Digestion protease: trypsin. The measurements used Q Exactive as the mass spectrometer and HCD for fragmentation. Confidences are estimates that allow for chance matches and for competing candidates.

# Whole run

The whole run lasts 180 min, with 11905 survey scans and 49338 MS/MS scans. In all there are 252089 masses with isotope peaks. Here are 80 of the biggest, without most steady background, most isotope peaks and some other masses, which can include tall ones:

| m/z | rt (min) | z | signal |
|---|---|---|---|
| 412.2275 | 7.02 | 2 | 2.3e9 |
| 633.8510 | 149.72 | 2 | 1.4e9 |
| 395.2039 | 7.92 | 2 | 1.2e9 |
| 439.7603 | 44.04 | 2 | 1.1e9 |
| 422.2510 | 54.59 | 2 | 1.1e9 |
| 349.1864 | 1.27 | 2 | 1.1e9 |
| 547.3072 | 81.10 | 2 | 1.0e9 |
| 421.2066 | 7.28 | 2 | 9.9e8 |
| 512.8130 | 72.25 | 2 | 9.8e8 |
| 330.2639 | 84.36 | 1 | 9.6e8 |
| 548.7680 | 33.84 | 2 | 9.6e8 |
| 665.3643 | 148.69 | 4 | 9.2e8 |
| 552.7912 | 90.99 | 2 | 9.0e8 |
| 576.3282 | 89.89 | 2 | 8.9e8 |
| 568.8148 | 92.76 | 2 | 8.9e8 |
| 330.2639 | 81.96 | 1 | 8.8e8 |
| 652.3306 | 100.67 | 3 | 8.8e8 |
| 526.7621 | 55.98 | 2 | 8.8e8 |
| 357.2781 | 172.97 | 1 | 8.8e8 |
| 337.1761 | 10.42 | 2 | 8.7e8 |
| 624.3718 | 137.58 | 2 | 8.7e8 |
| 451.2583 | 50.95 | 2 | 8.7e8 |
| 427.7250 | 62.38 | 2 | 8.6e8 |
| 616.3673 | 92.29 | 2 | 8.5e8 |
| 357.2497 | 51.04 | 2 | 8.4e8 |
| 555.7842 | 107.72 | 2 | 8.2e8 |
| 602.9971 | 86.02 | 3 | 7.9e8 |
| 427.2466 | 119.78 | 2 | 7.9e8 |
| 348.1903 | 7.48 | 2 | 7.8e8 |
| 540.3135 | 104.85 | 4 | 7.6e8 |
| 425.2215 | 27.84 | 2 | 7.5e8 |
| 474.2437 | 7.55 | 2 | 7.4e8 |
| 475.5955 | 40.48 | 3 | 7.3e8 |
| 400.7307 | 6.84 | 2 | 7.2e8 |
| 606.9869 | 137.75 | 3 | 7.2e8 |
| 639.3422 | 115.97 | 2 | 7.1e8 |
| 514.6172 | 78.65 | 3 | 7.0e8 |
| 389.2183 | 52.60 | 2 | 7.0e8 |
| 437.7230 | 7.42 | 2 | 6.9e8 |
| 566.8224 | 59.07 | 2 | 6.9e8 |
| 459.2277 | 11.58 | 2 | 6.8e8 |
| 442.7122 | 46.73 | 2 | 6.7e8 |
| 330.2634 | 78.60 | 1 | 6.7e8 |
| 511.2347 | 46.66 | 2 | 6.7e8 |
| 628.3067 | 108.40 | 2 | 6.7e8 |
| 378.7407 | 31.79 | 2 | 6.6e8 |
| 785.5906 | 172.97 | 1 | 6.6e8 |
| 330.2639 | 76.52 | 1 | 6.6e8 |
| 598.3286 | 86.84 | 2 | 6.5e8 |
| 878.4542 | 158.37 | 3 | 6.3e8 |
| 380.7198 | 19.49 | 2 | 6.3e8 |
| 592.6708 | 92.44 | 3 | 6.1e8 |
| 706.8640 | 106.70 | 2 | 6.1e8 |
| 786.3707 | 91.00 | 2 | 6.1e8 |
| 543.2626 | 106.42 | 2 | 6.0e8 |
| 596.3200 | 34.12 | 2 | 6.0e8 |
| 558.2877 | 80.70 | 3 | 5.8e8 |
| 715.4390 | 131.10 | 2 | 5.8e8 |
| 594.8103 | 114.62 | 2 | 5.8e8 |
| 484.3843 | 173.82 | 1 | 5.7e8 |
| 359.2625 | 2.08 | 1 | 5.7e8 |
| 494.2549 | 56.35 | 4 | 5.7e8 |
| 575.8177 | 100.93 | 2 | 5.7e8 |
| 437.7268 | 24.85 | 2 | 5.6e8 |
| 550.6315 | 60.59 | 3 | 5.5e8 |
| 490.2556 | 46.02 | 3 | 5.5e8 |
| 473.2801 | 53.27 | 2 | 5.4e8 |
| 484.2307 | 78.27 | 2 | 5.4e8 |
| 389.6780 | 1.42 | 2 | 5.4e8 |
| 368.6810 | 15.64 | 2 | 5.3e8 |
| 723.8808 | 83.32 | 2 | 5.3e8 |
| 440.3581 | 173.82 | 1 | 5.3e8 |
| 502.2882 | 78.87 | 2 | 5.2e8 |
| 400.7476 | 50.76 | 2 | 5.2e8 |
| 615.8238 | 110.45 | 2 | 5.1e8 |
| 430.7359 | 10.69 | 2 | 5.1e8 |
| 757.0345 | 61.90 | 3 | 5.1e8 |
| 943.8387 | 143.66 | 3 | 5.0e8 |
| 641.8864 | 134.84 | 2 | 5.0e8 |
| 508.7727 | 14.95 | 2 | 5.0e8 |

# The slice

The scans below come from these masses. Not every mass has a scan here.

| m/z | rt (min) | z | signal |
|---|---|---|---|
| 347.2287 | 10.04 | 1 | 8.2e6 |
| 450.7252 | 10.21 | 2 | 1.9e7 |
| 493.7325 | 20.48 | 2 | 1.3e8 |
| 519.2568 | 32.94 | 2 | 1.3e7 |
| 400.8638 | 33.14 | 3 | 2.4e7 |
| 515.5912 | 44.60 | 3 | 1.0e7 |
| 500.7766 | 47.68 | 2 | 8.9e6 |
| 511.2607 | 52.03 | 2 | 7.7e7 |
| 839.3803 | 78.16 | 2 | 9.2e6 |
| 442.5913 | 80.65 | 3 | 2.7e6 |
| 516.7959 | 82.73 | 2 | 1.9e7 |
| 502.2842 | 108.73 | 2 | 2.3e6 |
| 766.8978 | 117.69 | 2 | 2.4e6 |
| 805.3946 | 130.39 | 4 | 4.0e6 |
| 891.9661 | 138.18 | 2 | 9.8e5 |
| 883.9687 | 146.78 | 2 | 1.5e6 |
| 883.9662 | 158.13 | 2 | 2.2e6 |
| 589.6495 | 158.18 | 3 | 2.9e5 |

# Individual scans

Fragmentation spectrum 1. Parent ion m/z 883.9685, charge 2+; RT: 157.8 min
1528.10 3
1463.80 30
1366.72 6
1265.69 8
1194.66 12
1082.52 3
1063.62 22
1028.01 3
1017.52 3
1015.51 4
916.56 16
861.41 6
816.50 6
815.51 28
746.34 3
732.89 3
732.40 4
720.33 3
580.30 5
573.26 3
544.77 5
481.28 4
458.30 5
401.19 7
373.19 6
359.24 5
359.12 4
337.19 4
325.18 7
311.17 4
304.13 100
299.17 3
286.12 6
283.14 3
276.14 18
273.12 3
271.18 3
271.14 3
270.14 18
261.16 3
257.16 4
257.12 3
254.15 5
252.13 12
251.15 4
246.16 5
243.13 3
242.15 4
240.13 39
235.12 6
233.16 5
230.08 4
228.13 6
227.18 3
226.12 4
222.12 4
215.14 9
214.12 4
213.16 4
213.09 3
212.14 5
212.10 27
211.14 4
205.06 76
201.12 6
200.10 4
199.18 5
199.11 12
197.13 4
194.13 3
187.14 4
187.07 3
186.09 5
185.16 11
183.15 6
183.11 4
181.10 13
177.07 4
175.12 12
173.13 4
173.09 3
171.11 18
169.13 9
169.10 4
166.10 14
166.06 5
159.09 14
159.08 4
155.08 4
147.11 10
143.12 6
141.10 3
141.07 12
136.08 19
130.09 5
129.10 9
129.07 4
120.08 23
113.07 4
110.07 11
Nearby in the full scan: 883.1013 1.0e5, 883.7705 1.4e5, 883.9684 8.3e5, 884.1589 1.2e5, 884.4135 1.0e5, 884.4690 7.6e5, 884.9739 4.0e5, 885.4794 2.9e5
Peptide call: M[+15.9949]GVPTAMFTPLFVIAR
Chance of being right: 99%
Annotation: 120.08 [imm F]; 141.07 [b2-CH4SO+]; 155.08 [int TA-H2O]; 169.13 [int VP-CO]; 171.11 [int PT-CO]; 173.09 [int TA]; 175.12 [y1+]; 177.07 [a2+]; 181.10 [int PT-H2O]; 183.15 [int PL-CO]; 185.16 [int VI-CO]; 197.13 [int VP]; 199.11 [int PT]; 205.06 [b2+]; 211.14 [int PL]; 213.16 [int VI]; 233.16 [int LF-CO]; 240.13 [b3-CH4SO+]; 246.16 [y2+]; 252.13 [int PTA-H2O]; 254.15 [int GVP]; 261.16 [int LF]; 270.14 [int PTA]; 276.14 [a3+]; 286.12 [b3-H2O+]; 304.13 [b3+]; 337.19 [b4-CH4SO+]; 359.24 [y3+]; 373.19 [a4+]; 401.19 [b4+]; 458.30 [y4+]; 573.26 [b6+]; 732.40 [y13++]; 815.51 [y7+]; 916.56 [y8+]; 1063.62 [y9+]; 1194.66 [y10+]; 1265.69 [y11+]; 1463.80 [y13+]

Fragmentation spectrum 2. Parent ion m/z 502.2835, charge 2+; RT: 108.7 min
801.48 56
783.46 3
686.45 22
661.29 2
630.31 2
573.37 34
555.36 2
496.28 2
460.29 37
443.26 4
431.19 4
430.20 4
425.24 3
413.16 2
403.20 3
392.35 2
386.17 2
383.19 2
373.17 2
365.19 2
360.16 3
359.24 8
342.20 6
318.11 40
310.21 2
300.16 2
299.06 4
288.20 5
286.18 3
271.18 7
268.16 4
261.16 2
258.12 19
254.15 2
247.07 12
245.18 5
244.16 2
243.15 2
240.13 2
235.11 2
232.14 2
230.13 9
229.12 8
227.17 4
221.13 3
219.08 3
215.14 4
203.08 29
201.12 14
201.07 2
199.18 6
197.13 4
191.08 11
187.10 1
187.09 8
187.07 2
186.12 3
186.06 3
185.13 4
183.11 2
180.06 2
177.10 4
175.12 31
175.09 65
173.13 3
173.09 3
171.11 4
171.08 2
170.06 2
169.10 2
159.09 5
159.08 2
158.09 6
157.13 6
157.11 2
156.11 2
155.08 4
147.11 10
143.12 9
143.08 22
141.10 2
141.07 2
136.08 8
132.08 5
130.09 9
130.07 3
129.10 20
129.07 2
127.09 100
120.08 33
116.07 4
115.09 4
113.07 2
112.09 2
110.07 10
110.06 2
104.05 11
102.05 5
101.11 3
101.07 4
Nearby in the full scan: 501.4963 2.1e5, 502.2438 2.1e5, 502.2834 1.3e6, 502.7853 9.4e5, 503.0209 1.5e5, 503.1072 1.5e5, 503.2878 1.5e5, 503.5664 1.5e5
Peptide call: AMDLLTALR
Chance of being right: 99%
Annotation: 104.05 [imm M]; 112.09 [imm R-NH3]; 155.08 [int TA-H2O]; 157.11 [y1-H2O+]; 157.13 [int AL-CO]; 158.09 [y1-NH3+]; 173.09 [int TA]; 175.09 [a2+]; 175.12 [y1+]; 185.13 [int AL]; 197.13 [int LT-H2O]; 199.18 [int LL-CO]; 201.12 [int DL-CO]; 203.08 [b2+]; 215.14 [int LT]; 219.08 [int MD-CO]; 227.17 [int LL]; 229.12 [int DL]; 247.07 [int MD]; 268.16 [int LTA-H2O]; 271.18 [y2-NH3+]; 286.18 [int LTA]; 288.20 [y2+]; 318.11 [b3+]; 342.20 [int DLL]; 359.24 [y3+]; 360.16 [int MDL]; 403.20 [a4+]; 431.19 [b4+]; 443.26 [y4-NH3+]; 460.29 [y4+]; 555.36 [y5-H2O+]; 573.37 [y5+]; 686.45 [y6+]; 783.46 [y7-H2O+]; 801.48 [y7+]

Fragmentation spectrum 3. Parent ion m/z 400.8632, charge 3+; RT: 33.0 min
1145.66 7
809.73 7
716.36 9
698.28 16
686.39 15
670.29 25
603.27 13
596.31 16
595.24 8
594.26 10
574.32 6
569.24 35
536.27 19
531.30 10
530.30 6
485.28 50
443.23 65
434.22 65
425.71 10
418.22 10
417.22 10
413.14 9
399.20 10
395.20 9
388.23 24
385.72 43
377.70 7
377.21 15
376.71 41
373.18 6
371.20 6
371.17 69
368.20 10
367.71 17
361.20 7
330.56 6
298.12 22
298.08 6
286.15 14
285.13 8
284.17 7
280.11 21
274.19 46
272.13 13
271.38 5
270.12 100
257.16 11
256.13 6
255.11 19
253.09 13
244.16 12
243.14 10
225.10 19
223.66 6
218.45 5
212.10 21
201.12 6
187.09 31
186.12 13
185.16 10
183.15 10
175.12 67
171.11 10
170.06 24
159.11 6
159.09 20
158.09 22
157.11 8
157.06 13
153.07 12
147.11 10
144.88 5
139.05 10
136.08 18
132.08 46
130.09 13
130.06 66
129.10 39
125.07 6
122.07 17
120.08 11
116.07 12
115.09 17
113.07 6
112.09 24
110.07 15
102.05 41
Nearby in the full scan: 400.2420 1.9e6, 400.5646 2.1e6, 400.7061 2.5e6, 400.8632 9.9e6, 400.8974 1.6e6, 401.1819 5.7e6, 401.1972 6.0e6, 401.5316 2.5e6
Peptide call: EWDREPNVR
Chance of being right: 99%
Annotation: 102.05 [a1+]; 112.09 [imm R-NH3]; 157.11 [y1-H2O+]; 158.09 [y1-NH3+]; 159.09 [imm W]; 175.12 [y1+]; 243.14 [y4++]; 257.16 [y2-NH3+]; 274.19 [y2+]; 285.13 [b4-H2O++]; 298.12 [b2-H2O+]; 371.20 [y3-NH3+]; 376.71 [y6-H2O++]; 385.72 [y6++]; 388.23 [y3+]; 413.14 [b3-H2O+]; 434.22 [y7-H2O++]; 443.23 [y7++]; 485.28 [y4+]; 536.27 [y8++]; 569.24 [b4-H2O+]; 596.31 [y5-H2O+]; 698.28 [b5-H2O+]

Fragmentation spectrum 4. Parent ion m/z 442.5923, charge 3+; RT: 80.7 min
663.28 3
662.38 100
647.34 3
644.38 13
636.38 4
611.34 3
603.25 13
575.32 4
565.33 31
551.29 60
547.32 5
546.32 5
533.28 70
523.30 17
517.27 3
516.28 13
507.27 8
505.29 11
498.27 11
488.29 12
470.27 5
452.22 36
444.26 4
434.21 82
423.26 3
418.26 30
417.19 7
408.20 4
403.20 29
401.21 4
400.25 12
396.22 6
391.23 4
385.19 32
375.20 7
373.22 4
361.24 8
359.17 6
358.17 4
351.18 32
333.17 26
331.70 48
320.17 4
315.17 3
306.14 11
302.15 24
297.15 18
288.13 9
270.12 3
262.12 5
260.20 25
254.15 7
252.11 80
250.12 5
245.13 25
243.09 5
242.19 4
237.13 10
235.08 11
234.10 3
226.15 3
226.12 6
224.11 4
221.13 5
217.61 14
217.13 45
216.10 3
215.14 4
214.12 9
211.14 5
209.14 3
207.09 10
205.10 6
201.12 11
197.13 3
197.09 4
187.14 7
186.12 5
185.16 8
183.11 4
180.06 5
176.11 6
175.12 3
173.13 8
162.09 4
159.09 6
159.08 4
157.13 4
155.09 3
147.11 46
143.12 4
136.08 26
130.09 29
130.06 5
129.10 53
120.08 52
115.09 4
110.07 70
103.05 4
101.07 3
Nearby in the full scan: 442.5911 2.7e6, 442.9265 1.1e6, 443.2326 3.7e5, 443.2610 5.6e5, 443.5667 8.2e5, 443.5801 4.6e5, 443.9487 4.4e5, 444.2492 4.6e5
Peptide call: no reliable match

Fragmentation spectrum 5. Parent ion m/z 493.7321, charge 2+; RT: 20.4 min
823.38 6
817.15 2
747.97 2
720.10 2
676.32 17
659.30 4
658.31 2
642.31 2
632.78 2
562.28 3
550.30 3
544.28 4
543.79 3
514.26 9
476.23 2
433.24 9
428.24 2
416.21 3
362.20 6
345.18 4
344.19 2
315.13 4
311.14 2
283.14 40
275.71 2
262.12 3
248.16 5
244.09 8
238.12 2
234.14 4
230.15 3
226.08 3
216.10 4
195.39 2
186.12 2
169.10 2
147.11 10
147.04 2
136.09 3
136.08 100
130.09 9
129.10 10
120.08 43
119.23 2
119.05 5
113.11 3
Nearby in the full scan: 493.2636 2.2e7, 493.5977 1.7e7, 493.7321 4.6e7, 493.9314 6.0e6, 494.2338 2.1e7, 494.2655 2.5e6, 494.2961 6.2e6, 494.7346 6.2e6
Peptide call: YFNEANTK
Chance of being right: 99%
Annotation: 120.08 [imm F]; 129.10 [y1-H2O+]; 130.09 [y1-NH3+]; 136.08 [imm Y]; 147.11 [y1+]; 216.10 [int NT]; 226.08 [int NE-H2O]; 230.15 [y2-H2O+]; 244.09 [int NE]; 248.16 [y2+]; 262.12 [int FN]; 283.14 [a2+]; 311.14 [b2+]; 315.13 [int NEA]; 344.19 [y3-H2O+]; 345.18 [y3-NH3+]; 362.20 [y3+]; 416.21 [y4-NH3+]; 433.24 [y4+]; 544.28 [y5-H2O+]; 562.28 [y5+]; 658.31 [y6-H2O+]; 659.30 [y6-NH3+]; 676.32 [y6+]; 823.38 [y7+]

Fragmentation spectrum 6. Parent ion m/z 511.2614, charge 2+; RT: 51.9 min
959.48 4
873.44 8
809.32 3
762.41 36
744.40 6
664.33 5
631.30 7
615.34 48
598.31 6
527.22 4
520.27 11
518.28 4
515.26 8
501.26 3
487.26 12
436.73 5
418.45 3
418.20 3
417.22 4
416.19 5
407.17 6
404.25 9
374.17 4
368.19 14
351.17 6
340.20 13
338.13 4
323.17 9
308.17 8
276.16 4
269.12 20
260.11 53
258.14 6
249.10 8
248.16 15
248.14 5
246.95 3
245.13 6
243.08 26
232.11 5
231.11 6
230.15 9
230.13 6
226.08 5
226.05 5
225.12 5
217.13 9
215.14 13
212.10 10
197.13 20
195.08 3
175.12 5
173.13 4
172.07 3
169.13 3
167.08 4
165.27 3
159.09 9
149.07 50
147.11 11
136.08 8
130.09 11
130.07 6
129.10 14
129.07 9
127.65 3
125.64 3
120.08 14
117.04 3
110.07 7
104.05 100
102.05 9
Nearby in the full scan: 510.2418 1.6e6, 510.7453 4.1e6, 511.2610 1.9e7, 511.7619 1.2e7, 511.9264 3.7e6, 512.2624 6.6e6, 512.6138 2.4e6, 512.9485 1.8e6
Peptide call: MQFPNGVTK
Chance of being right: 99%
Annotation: 104.05 [imm M]; 120.08 [imm F]; 129.10 [y1-H2O+]; 130.09 [y1-NH3+]; 147.11 [y1+]; 172.07 [int NG]; 212.10 [int PN]; 217.13 [int FP-CO]; 230.15 [y2-H2O+]; 232.11 [a2+]; 243.08 [b2-NH3+]; 245.13 [int FP]; 248.16 [y2+]; 258.14 [int GVT]; 260.11 [b2+]; 269.12 [int PNG]; 308.17 [y6++]; 368.19 [int PNGV]; 404.25 [y4+]; 407.17 [b3+]; 416.19 [int FPNG]; 436.73 [y8-H2O++]; 501.26 [y5-NH3+]; 518.28 [y5+]; 598.31 [y6-NH3+]; 615.34 [y6+]; 744.40 [y7-H2O+]; 762.41 [y7+]; 873.44 [y8-NH3+]

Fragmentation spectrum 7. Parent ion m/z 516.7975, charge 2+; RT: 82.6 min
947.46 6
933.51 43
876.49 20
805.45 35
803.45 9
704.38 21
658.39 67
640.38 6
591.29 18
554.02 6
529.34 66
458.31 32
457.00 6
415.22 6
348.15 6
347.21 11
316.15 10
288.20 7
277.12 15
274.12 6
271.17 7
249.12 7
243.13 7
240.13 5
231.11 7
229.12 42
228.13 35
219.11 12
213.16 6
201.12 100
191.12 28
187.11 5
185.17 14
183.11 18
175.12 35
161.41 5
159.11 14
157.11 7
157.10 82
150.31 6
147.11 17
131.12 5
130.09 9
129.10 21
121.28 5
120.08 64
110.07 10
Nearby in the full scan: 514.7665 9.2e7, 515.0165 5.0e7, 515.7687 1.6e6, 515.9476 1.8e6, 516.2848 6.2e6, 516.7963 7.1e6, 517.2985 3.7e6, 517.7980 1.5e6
Peptide call: VGAFEAGLLR
Chance of being right: 99%
Annotation: 120.08 [imm F]; 129.10 [a2+]; 157.10 [b2+]; 157.11 [y1-H2O+]; 175.12 [y1+]; 191.12 [int AF-CO]; 219.11 [int AF]; 228.13 [b3+]; 249.12 [int FE-CO]; 271.17 [y2-NH3+]; 277.12 [int FE]; 288.20 [y2+]; 348.15 [int AFE]; 458.31 [y4+]; 529.34 [y5+]; 640.38 [y6-H2O+]; 658.39 [y6+]; 805.45 [y7+]; 876.49 [y8+]; 933.51 [y9+]

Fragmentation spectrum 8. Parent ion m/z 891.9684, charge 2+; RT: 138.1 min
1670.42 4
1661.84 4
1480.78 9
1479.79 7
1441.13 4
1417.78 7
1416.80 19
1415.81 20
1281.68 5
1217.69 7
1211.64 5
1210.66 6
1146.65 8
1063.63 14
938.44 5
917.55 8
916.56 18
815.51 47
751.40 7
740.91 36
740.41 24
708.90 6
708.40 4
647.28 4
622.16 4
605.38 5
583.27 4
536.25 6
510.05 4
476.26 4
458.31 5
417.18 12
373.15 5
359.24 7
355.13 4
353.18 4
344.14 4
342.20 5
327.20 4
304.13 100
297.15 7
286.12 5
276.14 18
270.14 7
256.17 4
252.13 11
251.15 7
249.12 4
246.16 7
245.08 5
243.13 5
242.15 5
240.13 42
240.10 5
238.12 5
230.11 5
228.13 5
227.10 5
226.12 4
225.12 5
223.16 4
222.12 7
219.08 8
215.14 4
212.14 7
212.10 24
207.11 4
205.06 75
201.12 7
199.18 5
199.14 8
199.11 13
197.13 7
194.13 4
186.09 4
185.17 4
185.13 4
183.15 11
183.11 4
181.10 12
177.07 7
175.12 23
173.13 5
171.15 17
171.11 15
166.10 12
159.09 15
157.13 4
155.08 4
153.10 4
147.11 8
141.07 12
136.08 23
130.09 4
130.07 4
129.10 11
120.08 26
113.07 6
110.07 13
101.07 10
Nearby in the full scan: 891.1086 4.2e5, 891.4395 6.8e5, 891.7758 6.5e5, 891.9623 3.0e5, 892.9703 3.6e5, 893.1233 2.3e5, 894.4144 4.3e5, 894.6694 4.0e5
Compared with scan 1, the neutral mass is about 16.00 Da heavier. The peaks in common include that scan's b3+, y1+, y2+, y3+, y4+, y7+, y8+ and y9+. Shifted by that mass, divided by the ion's charge: scan 1's y10+ to 1210.66, y13+ to 1479.79, y13++ to 740.41.
Peptide call: M[+15.9949]GVPTAM[+15.9949]FTPLFVIAR
Chance of being right: 99%
Annotation: 120.08 [imm F]; 141.07 [b2-CH4SO+]; 175.12 [y1+]; 177.07 [a2+]; 205.06 [b2+]; 240.13 [b3-CH4SO+]; 246.16 [y2+]; 252.13 [int PTA-H2O]; 270.14 [int PTA]; 276.14 [a3+]; 286.12 [b3-H2O+]; 304.13 [b3+]; 359.24 [y3+]; 417.18 [int PTAM[+15.9949]]; 458.31 [y4+]; 605.38 [y5+]; 708.40 [y13-CH4SO++]; 708.90 [y13-CH4SO++ M+1]; 740.41 [y13++]; 740.91 [y13++ M+1]; 815.51 [y7+]; 916.56 [y8+]; 1063.63 [y9+]; 1210.66 [y10+]; 1217.69 [y11-CH4SO+]; 1415.81 [y13-CH4SO+]; 1479.79 [y13+]

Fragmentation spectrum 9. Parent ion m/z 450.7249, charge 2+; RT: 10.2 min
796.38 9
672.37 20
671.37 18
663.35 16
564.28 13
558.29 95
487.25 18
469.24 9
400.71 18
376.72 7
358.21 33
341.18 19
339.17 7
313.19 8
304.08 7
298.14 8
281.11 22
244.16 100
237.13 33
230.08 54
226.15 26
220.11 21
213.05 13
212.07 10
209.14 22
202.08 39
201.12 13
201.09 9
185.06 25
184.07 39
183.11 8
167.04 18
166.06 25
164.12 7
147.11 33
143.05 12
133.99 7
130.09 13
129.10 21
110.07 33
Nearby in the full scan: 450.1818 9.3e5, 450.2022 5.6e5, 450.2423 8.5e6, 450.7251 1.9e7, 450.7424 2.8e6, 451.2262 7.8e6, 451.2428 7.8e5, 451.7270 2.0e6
Peptide call: NDIAENPK
Chance of being right: 99%
Annotation: 129.10 [y1-H2O+]; 130.09 [y1-NH3+]; 147.11 [y1+]; 202.08 [a2+]; 212.07 [b2-H2O+]; 213.05 [b2-NH3+]; 226.15 [y2-H2O+]; 230.08 [b2+]; 244.16 [y2+]; 341.18 [y3-NH3+]; 358.21 [y3+]; 469.24 [y4-H2O+]; 487.25 [y4+]; 558.29 [y5+]; 671.37 [y6+]

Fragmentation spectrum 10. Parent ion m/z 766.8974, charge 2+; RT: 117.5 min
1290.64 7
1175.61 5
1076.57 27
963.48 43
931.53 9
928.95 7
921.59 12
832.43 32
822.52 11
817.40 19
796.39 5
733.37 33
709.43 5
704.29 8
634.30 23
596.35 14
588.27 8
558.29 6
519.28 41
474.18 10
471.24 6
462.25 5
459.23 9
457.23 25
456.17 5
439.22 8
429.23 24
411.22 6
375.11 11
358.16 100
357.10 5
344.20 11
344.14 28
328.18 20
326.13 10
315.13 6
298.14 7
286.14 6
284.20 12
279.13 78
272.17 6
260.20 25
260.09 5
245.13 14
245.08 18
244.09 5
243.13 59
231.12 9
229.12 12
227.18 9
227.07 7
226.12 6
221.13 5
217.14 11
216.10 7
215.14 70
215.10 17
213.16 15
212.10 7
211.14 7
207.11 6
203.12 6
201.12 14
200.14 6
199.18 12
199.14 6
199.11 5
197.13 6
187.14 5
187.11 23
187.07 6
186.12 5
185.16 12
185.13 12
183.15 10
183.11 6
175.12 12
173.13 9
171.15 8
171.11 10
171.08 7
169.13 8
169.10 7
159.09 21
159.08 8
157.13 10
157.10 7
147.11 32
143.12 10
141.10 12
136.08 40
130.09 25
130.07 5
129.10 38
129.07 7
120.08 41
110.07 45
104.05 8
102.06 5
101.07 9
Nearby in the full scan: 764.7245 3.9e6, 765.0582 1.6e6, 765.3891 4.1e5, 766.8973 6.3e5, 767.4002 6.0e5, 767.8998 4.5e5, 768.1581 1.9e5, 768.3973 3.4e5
Peptide call: IEDVLMVVDGSDIK
Chance of being right: 99%
Annotation: 102.06 [imm E]; 104.05 [imm M]; 129.10 [y1-H2O+]; 130.09 [y1-NH3+]; 147.11 [y1+]; 215.14 [a2+]; 243.13 [b2+]; 260.09 [int DGS]; 260.20 [y2+]; 326.13 [int EDV-H2O]; 328.18 [int DVL]; 344.14 [int EDV]; 344.20 [int VLM]; 358.16 [b3+]; 375.11 [int DGSD]; 429.23 [a4+]; 439.22 [b4-H2O+]; 457.23 [b4+]; 459.23 [int DVLM]; 462.25 [y4+]; 519.28 [y5+]; 634.30 [y6+]; 733.37 [y7+]; 832.43 [y8+]; 963.48 [y9+]; 1076.57 [y10+]; 1290.64 [y12+]

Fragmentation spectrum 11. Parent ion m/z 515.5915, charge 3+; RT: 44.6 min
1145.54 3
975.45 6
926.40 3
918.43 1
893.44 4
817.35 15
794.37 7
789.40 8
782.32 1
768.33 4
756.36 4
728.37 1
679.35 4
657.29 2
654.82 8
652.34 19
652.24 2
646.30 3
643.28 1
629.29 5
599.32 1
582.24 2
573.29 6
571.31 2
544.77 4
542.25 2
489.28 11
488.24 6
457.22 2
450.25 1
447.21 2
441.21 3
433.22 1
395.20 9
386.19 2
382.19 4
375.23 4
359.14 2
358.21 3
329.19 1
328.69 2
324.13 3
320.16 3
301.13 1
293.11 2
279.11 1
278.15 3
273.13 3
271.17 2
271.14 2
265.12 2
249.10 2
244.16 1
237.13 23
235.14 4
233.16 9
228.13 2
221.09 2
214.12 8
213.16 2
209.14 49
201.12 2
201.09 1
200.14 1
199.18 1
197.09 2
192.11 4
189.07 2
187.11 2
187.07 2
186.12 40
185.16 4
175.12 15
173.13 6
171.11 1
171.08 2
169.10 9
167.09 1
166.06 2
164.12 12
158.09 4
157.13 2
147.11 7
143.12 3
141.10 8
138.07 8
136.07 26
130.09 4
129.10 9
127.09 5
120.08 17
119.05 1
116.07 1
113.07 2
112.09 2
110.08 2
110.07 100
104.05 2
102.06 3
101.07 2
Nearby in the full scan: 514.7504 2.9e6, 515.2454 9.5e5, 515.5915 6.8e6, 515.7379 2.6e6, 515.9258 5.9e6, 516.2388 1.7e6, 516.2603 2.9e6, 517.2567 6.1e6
Peptide call: HVYGLGEHYNSLR
Chance of being right: 99%
Annotation: 102.06 [imm E]; 110.07 [imm H]; 112.09 [imm R-NH3]; 136.07 [imm Y]; 143.12 [int GL-CO]; 158.09 [y1-NH3+]; 171.11 [int GL]; 173.13 [int SL-CO]; 175.12 [y1+]; 187.07 [int GE]; 201.12 [int SL]; 209.14 [a2+]; 221.09 [int YG]; 228.13 [int GLG]; 237.13 [b2+]; 271.17 [y2-NH3+]; 273.13 [int HY-CO]; 301.13 [int HY]; 320.16 [int VYG]; 324.13 [int GEH]; 358.21 [y3-NH3+]; 375.23 [y3+]; 382.19 [b3-H2O+]; 395.20 [y6++]; 447.21 [b8++]; 457.22 [b4+]; 488.24 [y8++]; 489.28 [y4+]; 544.77 [y9++]; 573.29 [y10++]; 629.29 [b11++]; 646.30 [y11-NH3++]; 652.34 [y5+]; 654.82 [y11++]; 728.37 [a7+]; 756.36 [b7+]; 789.40 [y6+]; 918.43 [y7+]; 975.45 [y8+]

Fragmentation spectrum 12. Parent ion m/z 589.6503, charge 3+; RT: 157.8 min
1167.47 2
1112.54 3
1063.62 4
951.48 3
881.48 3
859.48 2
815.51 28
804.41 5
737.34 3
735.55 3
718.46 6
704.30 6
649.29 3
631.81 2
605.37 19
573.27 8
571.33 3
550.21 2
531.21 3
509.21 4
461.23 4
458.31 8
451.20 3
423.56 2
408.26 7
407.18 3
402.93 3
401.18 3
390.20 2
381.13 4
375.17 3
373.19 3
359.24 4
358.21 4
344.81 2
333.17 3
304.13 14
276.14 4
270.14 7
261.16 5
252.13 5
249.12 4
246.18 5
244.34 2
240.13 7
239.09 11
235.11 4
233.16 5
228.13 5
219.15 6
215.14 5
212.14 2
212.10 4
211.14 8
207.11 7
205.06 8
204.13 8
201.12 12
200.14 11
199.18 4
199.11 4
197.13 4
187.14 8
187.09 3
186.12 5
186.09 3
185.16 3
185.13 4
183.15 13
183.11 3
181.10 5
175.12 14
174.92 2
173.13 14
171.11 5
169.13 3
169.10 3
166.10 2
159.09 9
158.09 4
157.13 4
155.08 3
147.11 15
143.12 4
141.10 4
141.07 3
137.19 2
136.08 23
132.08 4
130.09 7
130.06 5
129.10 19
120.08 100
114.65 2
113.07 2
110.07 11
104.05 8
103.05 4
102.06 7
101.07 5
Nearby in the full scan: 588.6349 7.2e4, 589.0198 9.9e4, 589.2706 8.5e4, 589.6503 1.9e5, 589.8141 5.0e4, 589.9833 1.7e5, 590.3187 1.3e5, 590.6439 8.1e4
Same neutral mass as scan 1, in a different charge state and at about the same time. Shared peaks include that scan's b3+, b4+, b6+, y1+, y3+, y4+, y7+ and y9+.
Peptide call: M[+15.9949]GVPTAMFTPLFVIAR
Chance of being right: 99%
Annotation: 104.05 [imm M]; 120.08 [imm F]; 141.07 [b2-CH4SO+]; 158.09 [y1-NH3+]; 175.12 [y1+]; 205.06 [b2+]; 240.13 [b3-CH4SO+]; 252.13 [int PTA-H2O]; 270.14 [int PTA]; 276.14 [a3+]; 304.13 [b3+]; 358.21 [int PLF]; 359.24 [y3+]; 401.18 [b4+]; 408.26 [y7++]; 451.20 [int TAMF]; 458.31 [y4+]; 573.27 [b6+]; 605.37 [y5+]; 704.30 [b7+]; 718.46 [y6+]; 815.51 [y7+]; 1063.62 [y9+]

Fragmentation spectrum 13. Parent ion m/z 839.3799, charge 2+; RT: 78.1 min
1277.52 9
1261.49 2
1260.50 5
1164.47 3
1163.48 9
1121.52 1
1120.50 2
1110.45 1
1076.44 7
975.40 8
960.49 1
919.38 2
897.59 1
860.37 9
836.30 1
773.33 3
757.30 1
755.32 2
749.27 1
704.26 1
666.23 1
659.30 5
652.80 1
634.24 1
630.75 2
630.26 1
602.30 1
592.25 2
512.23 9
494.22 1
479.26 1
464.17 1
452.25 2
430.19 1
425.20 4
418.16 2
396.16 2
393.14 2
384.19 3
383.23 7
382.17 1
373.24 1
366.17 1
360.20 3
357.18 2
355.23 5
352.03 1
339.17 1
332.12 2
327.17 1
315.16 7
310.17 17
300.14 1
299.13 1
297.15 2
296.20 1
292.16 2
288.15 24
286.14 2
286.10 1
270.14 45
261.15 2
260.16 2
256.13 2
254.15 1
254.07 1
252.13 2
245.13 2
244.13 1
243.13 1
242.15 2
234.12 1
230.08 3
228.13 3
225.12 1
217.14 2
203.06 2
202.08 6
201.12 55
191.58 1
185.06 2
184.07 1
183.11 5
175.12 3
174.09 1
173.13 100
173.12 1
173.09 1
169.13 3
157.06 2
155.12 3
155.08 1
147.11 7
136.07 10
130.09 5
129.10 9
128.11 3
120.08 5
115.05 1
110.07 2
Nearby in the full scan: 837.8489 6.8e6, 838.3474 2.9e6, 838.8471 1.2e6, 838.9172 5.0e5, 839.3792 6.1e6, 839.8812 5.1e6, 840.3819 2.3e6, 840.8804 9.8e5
Peptide call: SLSINSTDSNFSDYK
Chance of being right: 99%
Annotation: 120.08 [imm F]; 129.10 [y1-H2O+]; 130.09 [y1-NH3+]; 136.07 [imm Y]; 147.11 [y1+]; 173.13 [a2+]; 174.09 [int NS-CO]; 183.11 [b2-H2O+]; 184.07 [int NS-H2O]; 185.06 [int DS-H2O]; 201.12 [b2+]; 202.08 [int NS]; 203.06 [int DS]; 228.13 [int IN]; 260.16 [a3+]; 270.14 [b3-H2O+]; 288.15 [b3+]; 292.16 [y2-H2O+]; 297.15 [int SIN-H2O]; 310.17 [y2+]; 315.16 [int SIN]; 383.23 [b4-H2O+]; 418.16 [int NSTD]; 425.20 [y3+]; 464.17 [int DSNF]; 494.22 [y4-H2O+]; 512.23 [y4+]; 630.26 [y11-H2O++]; 630.75 [y11-NH3++]; 659.30 [y5+]; 860.37 [y7+]; 975.40 [y8+]; 1076.44 [y9+]; 1163.48 [y10+]; 1260.50 [y11-NH3+]; 1277.52 [y11+]

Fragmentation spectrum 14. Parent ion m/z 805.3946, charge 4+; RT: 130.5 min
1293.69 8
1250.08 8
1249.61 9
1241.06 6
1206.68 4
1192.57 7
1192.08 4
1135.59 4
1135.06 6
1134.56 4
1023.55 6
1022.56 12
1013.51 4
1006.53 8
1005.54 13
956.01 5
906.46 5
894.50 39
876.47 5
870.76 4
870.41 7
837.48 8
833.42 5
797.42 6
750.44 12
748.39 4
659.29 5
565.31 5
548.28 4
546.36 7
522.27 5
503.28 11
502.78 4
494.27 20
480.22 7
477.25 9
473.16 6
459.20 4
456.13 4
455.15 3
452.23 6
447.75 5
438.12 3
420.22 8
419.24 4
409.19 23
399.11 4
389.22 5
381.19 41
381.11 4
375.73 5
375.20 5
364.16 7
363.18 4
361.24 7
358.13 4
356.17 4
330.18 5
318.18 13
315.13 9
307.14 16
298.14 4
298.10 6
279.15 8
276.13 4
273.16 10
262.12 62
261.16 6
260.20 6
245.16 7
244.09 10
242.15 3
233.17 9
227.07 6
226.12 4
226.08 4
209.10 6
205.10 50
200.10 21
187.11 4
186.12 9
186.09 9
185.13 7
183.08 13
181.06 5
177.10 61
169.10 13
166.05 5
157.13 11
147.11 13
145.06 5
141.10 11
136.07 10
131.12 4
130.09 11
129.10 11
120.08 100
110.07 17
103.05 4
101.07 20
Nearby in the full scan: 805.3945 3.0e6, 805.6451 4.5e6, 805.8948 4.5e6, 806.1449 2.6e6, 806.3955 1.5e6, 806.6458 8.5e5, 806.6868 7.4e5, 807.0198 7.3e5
Peptide call: GFGFIAQDNGGQDVFAHYSAIEGSGFK[+57.0215]TLK
Chance of being right: 90%
Annotation: 101.07 [imm Q]; 110.07 [imm H]; 120.08 [imm F]; 129.10 [y1-H2O+]; 130.09 [y1-NH3+]; 136.07 [imm Y]; 145.06 [int GS]; 147.11 [y1+]; 157.13 [int IA-CO]; 177.10 [a2+]; 185.13 [int IA]; 186.09 [int GQ]; 200.10 [int AQ]; 205.10 [b2+]; 209.10 [int AH]; 233.17 [int FI-CO]; 244.09 [int QD]; 260.20 [y2+]; 261.16 [int FI]; 262.12 [b3+]; 315.13 [int AQD]; 318.18 [int GFI]; 356.17 [int FAH]; 358.13 [int QDN]; 361.24 [y3+]; 375.73 [y6++]; 381.19 [a4+]; 389.22 [int GFIA]; 409.19 [b4+]; 419.24 [y7++]; 447.75 [y8++]; 459.20 [int AHYS]; 477.25 [int SGFK[+57.0215]]; 494.27 [a5+]; 503.28 [y9-H2O++]; 522.27 [b5+]; 546.36 [y4+]; 750.44 [y6+]; 833.42 [y15++]; 837.48 [y7+]; 894.50 [y8+]; 1005.54 [y9-H2O+]; 1006.53 [y9-NH3+]; 1023.55 [y9+]; 1135.06 [y21++]; 1192.08 [y22++]; 1241.06 [y23-NH3++]; 1249.61 [y23++]

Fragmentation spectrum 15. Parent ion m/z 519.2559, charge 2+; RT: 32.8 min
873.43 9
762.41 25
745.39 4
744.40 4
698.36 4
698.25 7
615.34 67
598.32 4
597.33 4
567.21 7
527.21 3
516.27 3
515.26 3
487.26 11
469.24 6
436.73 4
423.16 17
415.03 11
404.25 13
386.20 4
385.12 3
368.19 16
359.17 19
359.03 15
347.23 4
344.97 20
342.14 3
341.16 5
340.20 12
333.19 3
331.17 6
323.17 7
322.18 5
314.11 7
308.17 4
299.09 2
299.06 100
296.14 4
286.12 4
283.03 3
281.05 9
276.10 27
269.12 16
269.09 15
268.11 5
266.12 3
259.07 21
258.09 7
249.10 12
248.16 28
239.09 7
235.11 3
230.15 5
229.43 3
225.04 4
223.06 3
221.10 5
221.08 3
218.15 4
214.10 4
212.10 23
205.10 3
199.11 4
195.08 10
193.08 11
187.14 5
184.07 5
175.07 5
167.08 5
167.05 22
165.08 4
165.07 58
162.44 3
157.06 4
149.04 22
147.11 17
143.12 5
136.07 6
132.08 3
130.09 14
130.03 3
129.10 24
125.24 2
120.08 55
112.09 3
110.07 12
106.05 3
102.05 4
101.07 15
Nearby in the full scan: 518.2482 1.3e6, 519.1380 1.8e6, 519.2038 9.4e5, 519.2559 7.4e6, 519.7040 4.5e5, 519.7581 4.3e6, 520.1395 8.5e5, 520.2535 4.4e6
Compared with scan 6, the neutral mass is about 15.99 Da heavier. Recurring here: that scan's y1+, y2+, y4+, y6+, y6++ and y7+. Shifted by that mass: scan 6's b2+ to 276.10, b3+ to 423.16.
Peptide call: M[+15.9949]QFPNGVTK
Chance of being right: 99%
Annotation: 101.07 [imm Q]; 120.08 [imm F]; 129.10 [y1-H2O+]; 130.09 [y1-NH3+]; 147.11 [y1+]; 212.10 [b2-CH4SO+]; 230.15 [y2-H2O+]; 248.16 [y2+]; 258.09 [b2-H2O+]; 259.07 [b2-NH3+]; 269.12 [int PNG]; 276.10 [b2+]; 308.17 [y6++]; 359.17 [b3-CH4SO+]; 368.19 [int PNGV]; 404.25 [y4+]; 423.16 [b3+]; 436.73 [y8-H2O++]; 469.24 [int PNGVT]; 487.26 [precursor-CH4SO++]; 597.33 [y6-H2O+]; 598.32 [y6-NH3+]; 615.34 [y6+]; 744.40 [y7-H2O+]; 745.39 [y7-NH3+]; 762.41 [y7+]; 873.43 [y8-NH3+]

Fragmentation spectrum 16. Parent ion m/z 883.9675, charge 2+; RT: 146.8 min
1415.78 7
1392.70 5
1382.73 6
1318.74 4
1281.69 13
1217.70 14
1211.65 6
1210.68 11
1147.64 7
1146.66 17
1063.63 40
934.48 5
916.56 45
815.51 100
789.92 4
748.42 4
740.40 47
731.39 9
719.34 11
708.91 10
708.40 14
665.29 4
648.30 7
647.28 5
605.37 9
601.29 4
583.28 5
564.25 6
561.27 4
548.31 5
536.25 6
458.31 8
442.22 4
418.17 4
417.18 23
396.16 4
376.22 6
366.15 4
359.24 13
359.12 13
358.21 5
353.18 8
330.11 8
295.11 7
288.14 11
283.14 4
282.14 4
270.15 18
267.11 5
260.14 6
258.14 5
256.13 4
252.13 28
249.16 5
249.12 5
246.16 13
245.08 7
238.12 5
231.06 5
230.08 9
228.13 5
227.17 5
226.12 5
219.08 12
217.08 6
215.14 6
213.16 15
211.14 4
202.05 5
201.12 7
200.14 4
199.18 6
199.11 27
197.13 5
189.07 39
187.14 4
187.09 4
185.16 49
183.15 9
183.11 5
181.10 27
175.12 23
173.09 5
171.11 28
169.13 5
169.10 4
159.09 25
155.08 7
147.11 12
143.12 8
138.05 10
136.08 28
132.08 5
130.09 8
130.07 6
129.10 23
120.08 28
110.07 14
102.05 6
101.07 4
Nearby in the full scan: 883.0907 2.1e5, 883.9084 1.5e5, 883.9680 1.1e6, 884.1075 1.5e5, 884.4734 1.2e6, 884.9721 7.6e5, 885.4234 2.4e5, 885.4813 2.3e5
Same precursor as scan 1, but 11 min earlier. A modification may sit on another residue here, which would move the fragments between the two sites. Recurring here: that scan's y1+, y2+, y3+, y4+, y7+, y8+ and y9+.
Peptide call: MGVPTAM[+15.9949]FTPLFVIAR
Chance of being right: 99%
Annotation: 120.08 [imm F]; 175.12 [y1+]; 189.07 [b2+]; 246.16 [y2+]; 252.13 [int PTA-H2O]; 260.14 [a3+]; 270.15 [int PTA]; 288.14 [b3+]; 358.21 [int PLF]; 359.24 [y3+]; 366.15 [int AM[+15.9949]F]; 396.16 [int M[+15.9949]FT]; 417.18 [int PTAM[+15.9949]]; 458.31 [y4+]; 564.25 [int PTAM[+15.9949]F]; 605.37 [y5+]; 665.29 [int PTAM[+15.9949]FT]; 708.40 [y13-CH4SO++]; 731.39 [y13-H2O++]; 740.40 [y13++]; 789.92 [y14++]; 815.51 [y7+]; 916.56 [y8+]; 1063.63 [y9+]; 1146.66 [y10-CH4SO+]; 1210.68 [y10+]; 1217.70 [y11-CH4SO+]; 1281.69 [y11+]; 1318.74 [y12-CH4SO+]; 1382.73 [y12+]

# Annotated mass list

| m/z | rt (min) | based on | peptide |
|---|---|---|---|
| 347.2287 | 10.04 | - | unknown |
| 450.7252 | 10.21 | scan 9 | NDIAENPK |
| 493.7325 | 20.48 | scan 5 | YFNEANTK |
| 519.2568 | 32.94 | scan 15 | M[+15.9949]QFPNGVTK |
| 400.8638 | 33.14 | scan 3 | EWDREPNVR |
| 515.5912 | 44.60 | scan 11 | HVYGLGEHYNSLR |
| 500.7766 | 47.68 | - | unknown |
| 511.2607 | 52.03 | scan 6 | MQFPNGVTK |
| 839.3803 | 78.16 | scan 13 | SLSINSTDSNFSDYK |
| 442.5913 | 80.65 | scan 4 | unknown |
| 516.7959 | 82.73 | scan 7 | VGAFEAGLLR |
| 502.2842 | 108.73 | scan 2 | AMDLLTALR |
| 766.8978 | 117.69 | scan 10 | IEDVLMVVDGSDIK |
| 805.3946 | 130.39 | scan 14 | GFGFIAQDNGGQDVFAHYSAIEGSGFK[+57.0215]TLK |
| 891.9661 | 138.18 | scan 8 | M[+15.9949]GVPTAM[+15.9949]FTPLFVIAR |
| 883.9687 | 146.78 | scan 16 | MGVPTAM[+15.9949]FTPLFVIAR |
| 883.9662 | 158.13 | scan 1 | M[+15.9949]GVPTAMFTPLFVIAR |
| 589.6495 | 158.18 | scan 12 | M[+15.9949]GVPTAMFTPLFVIAR |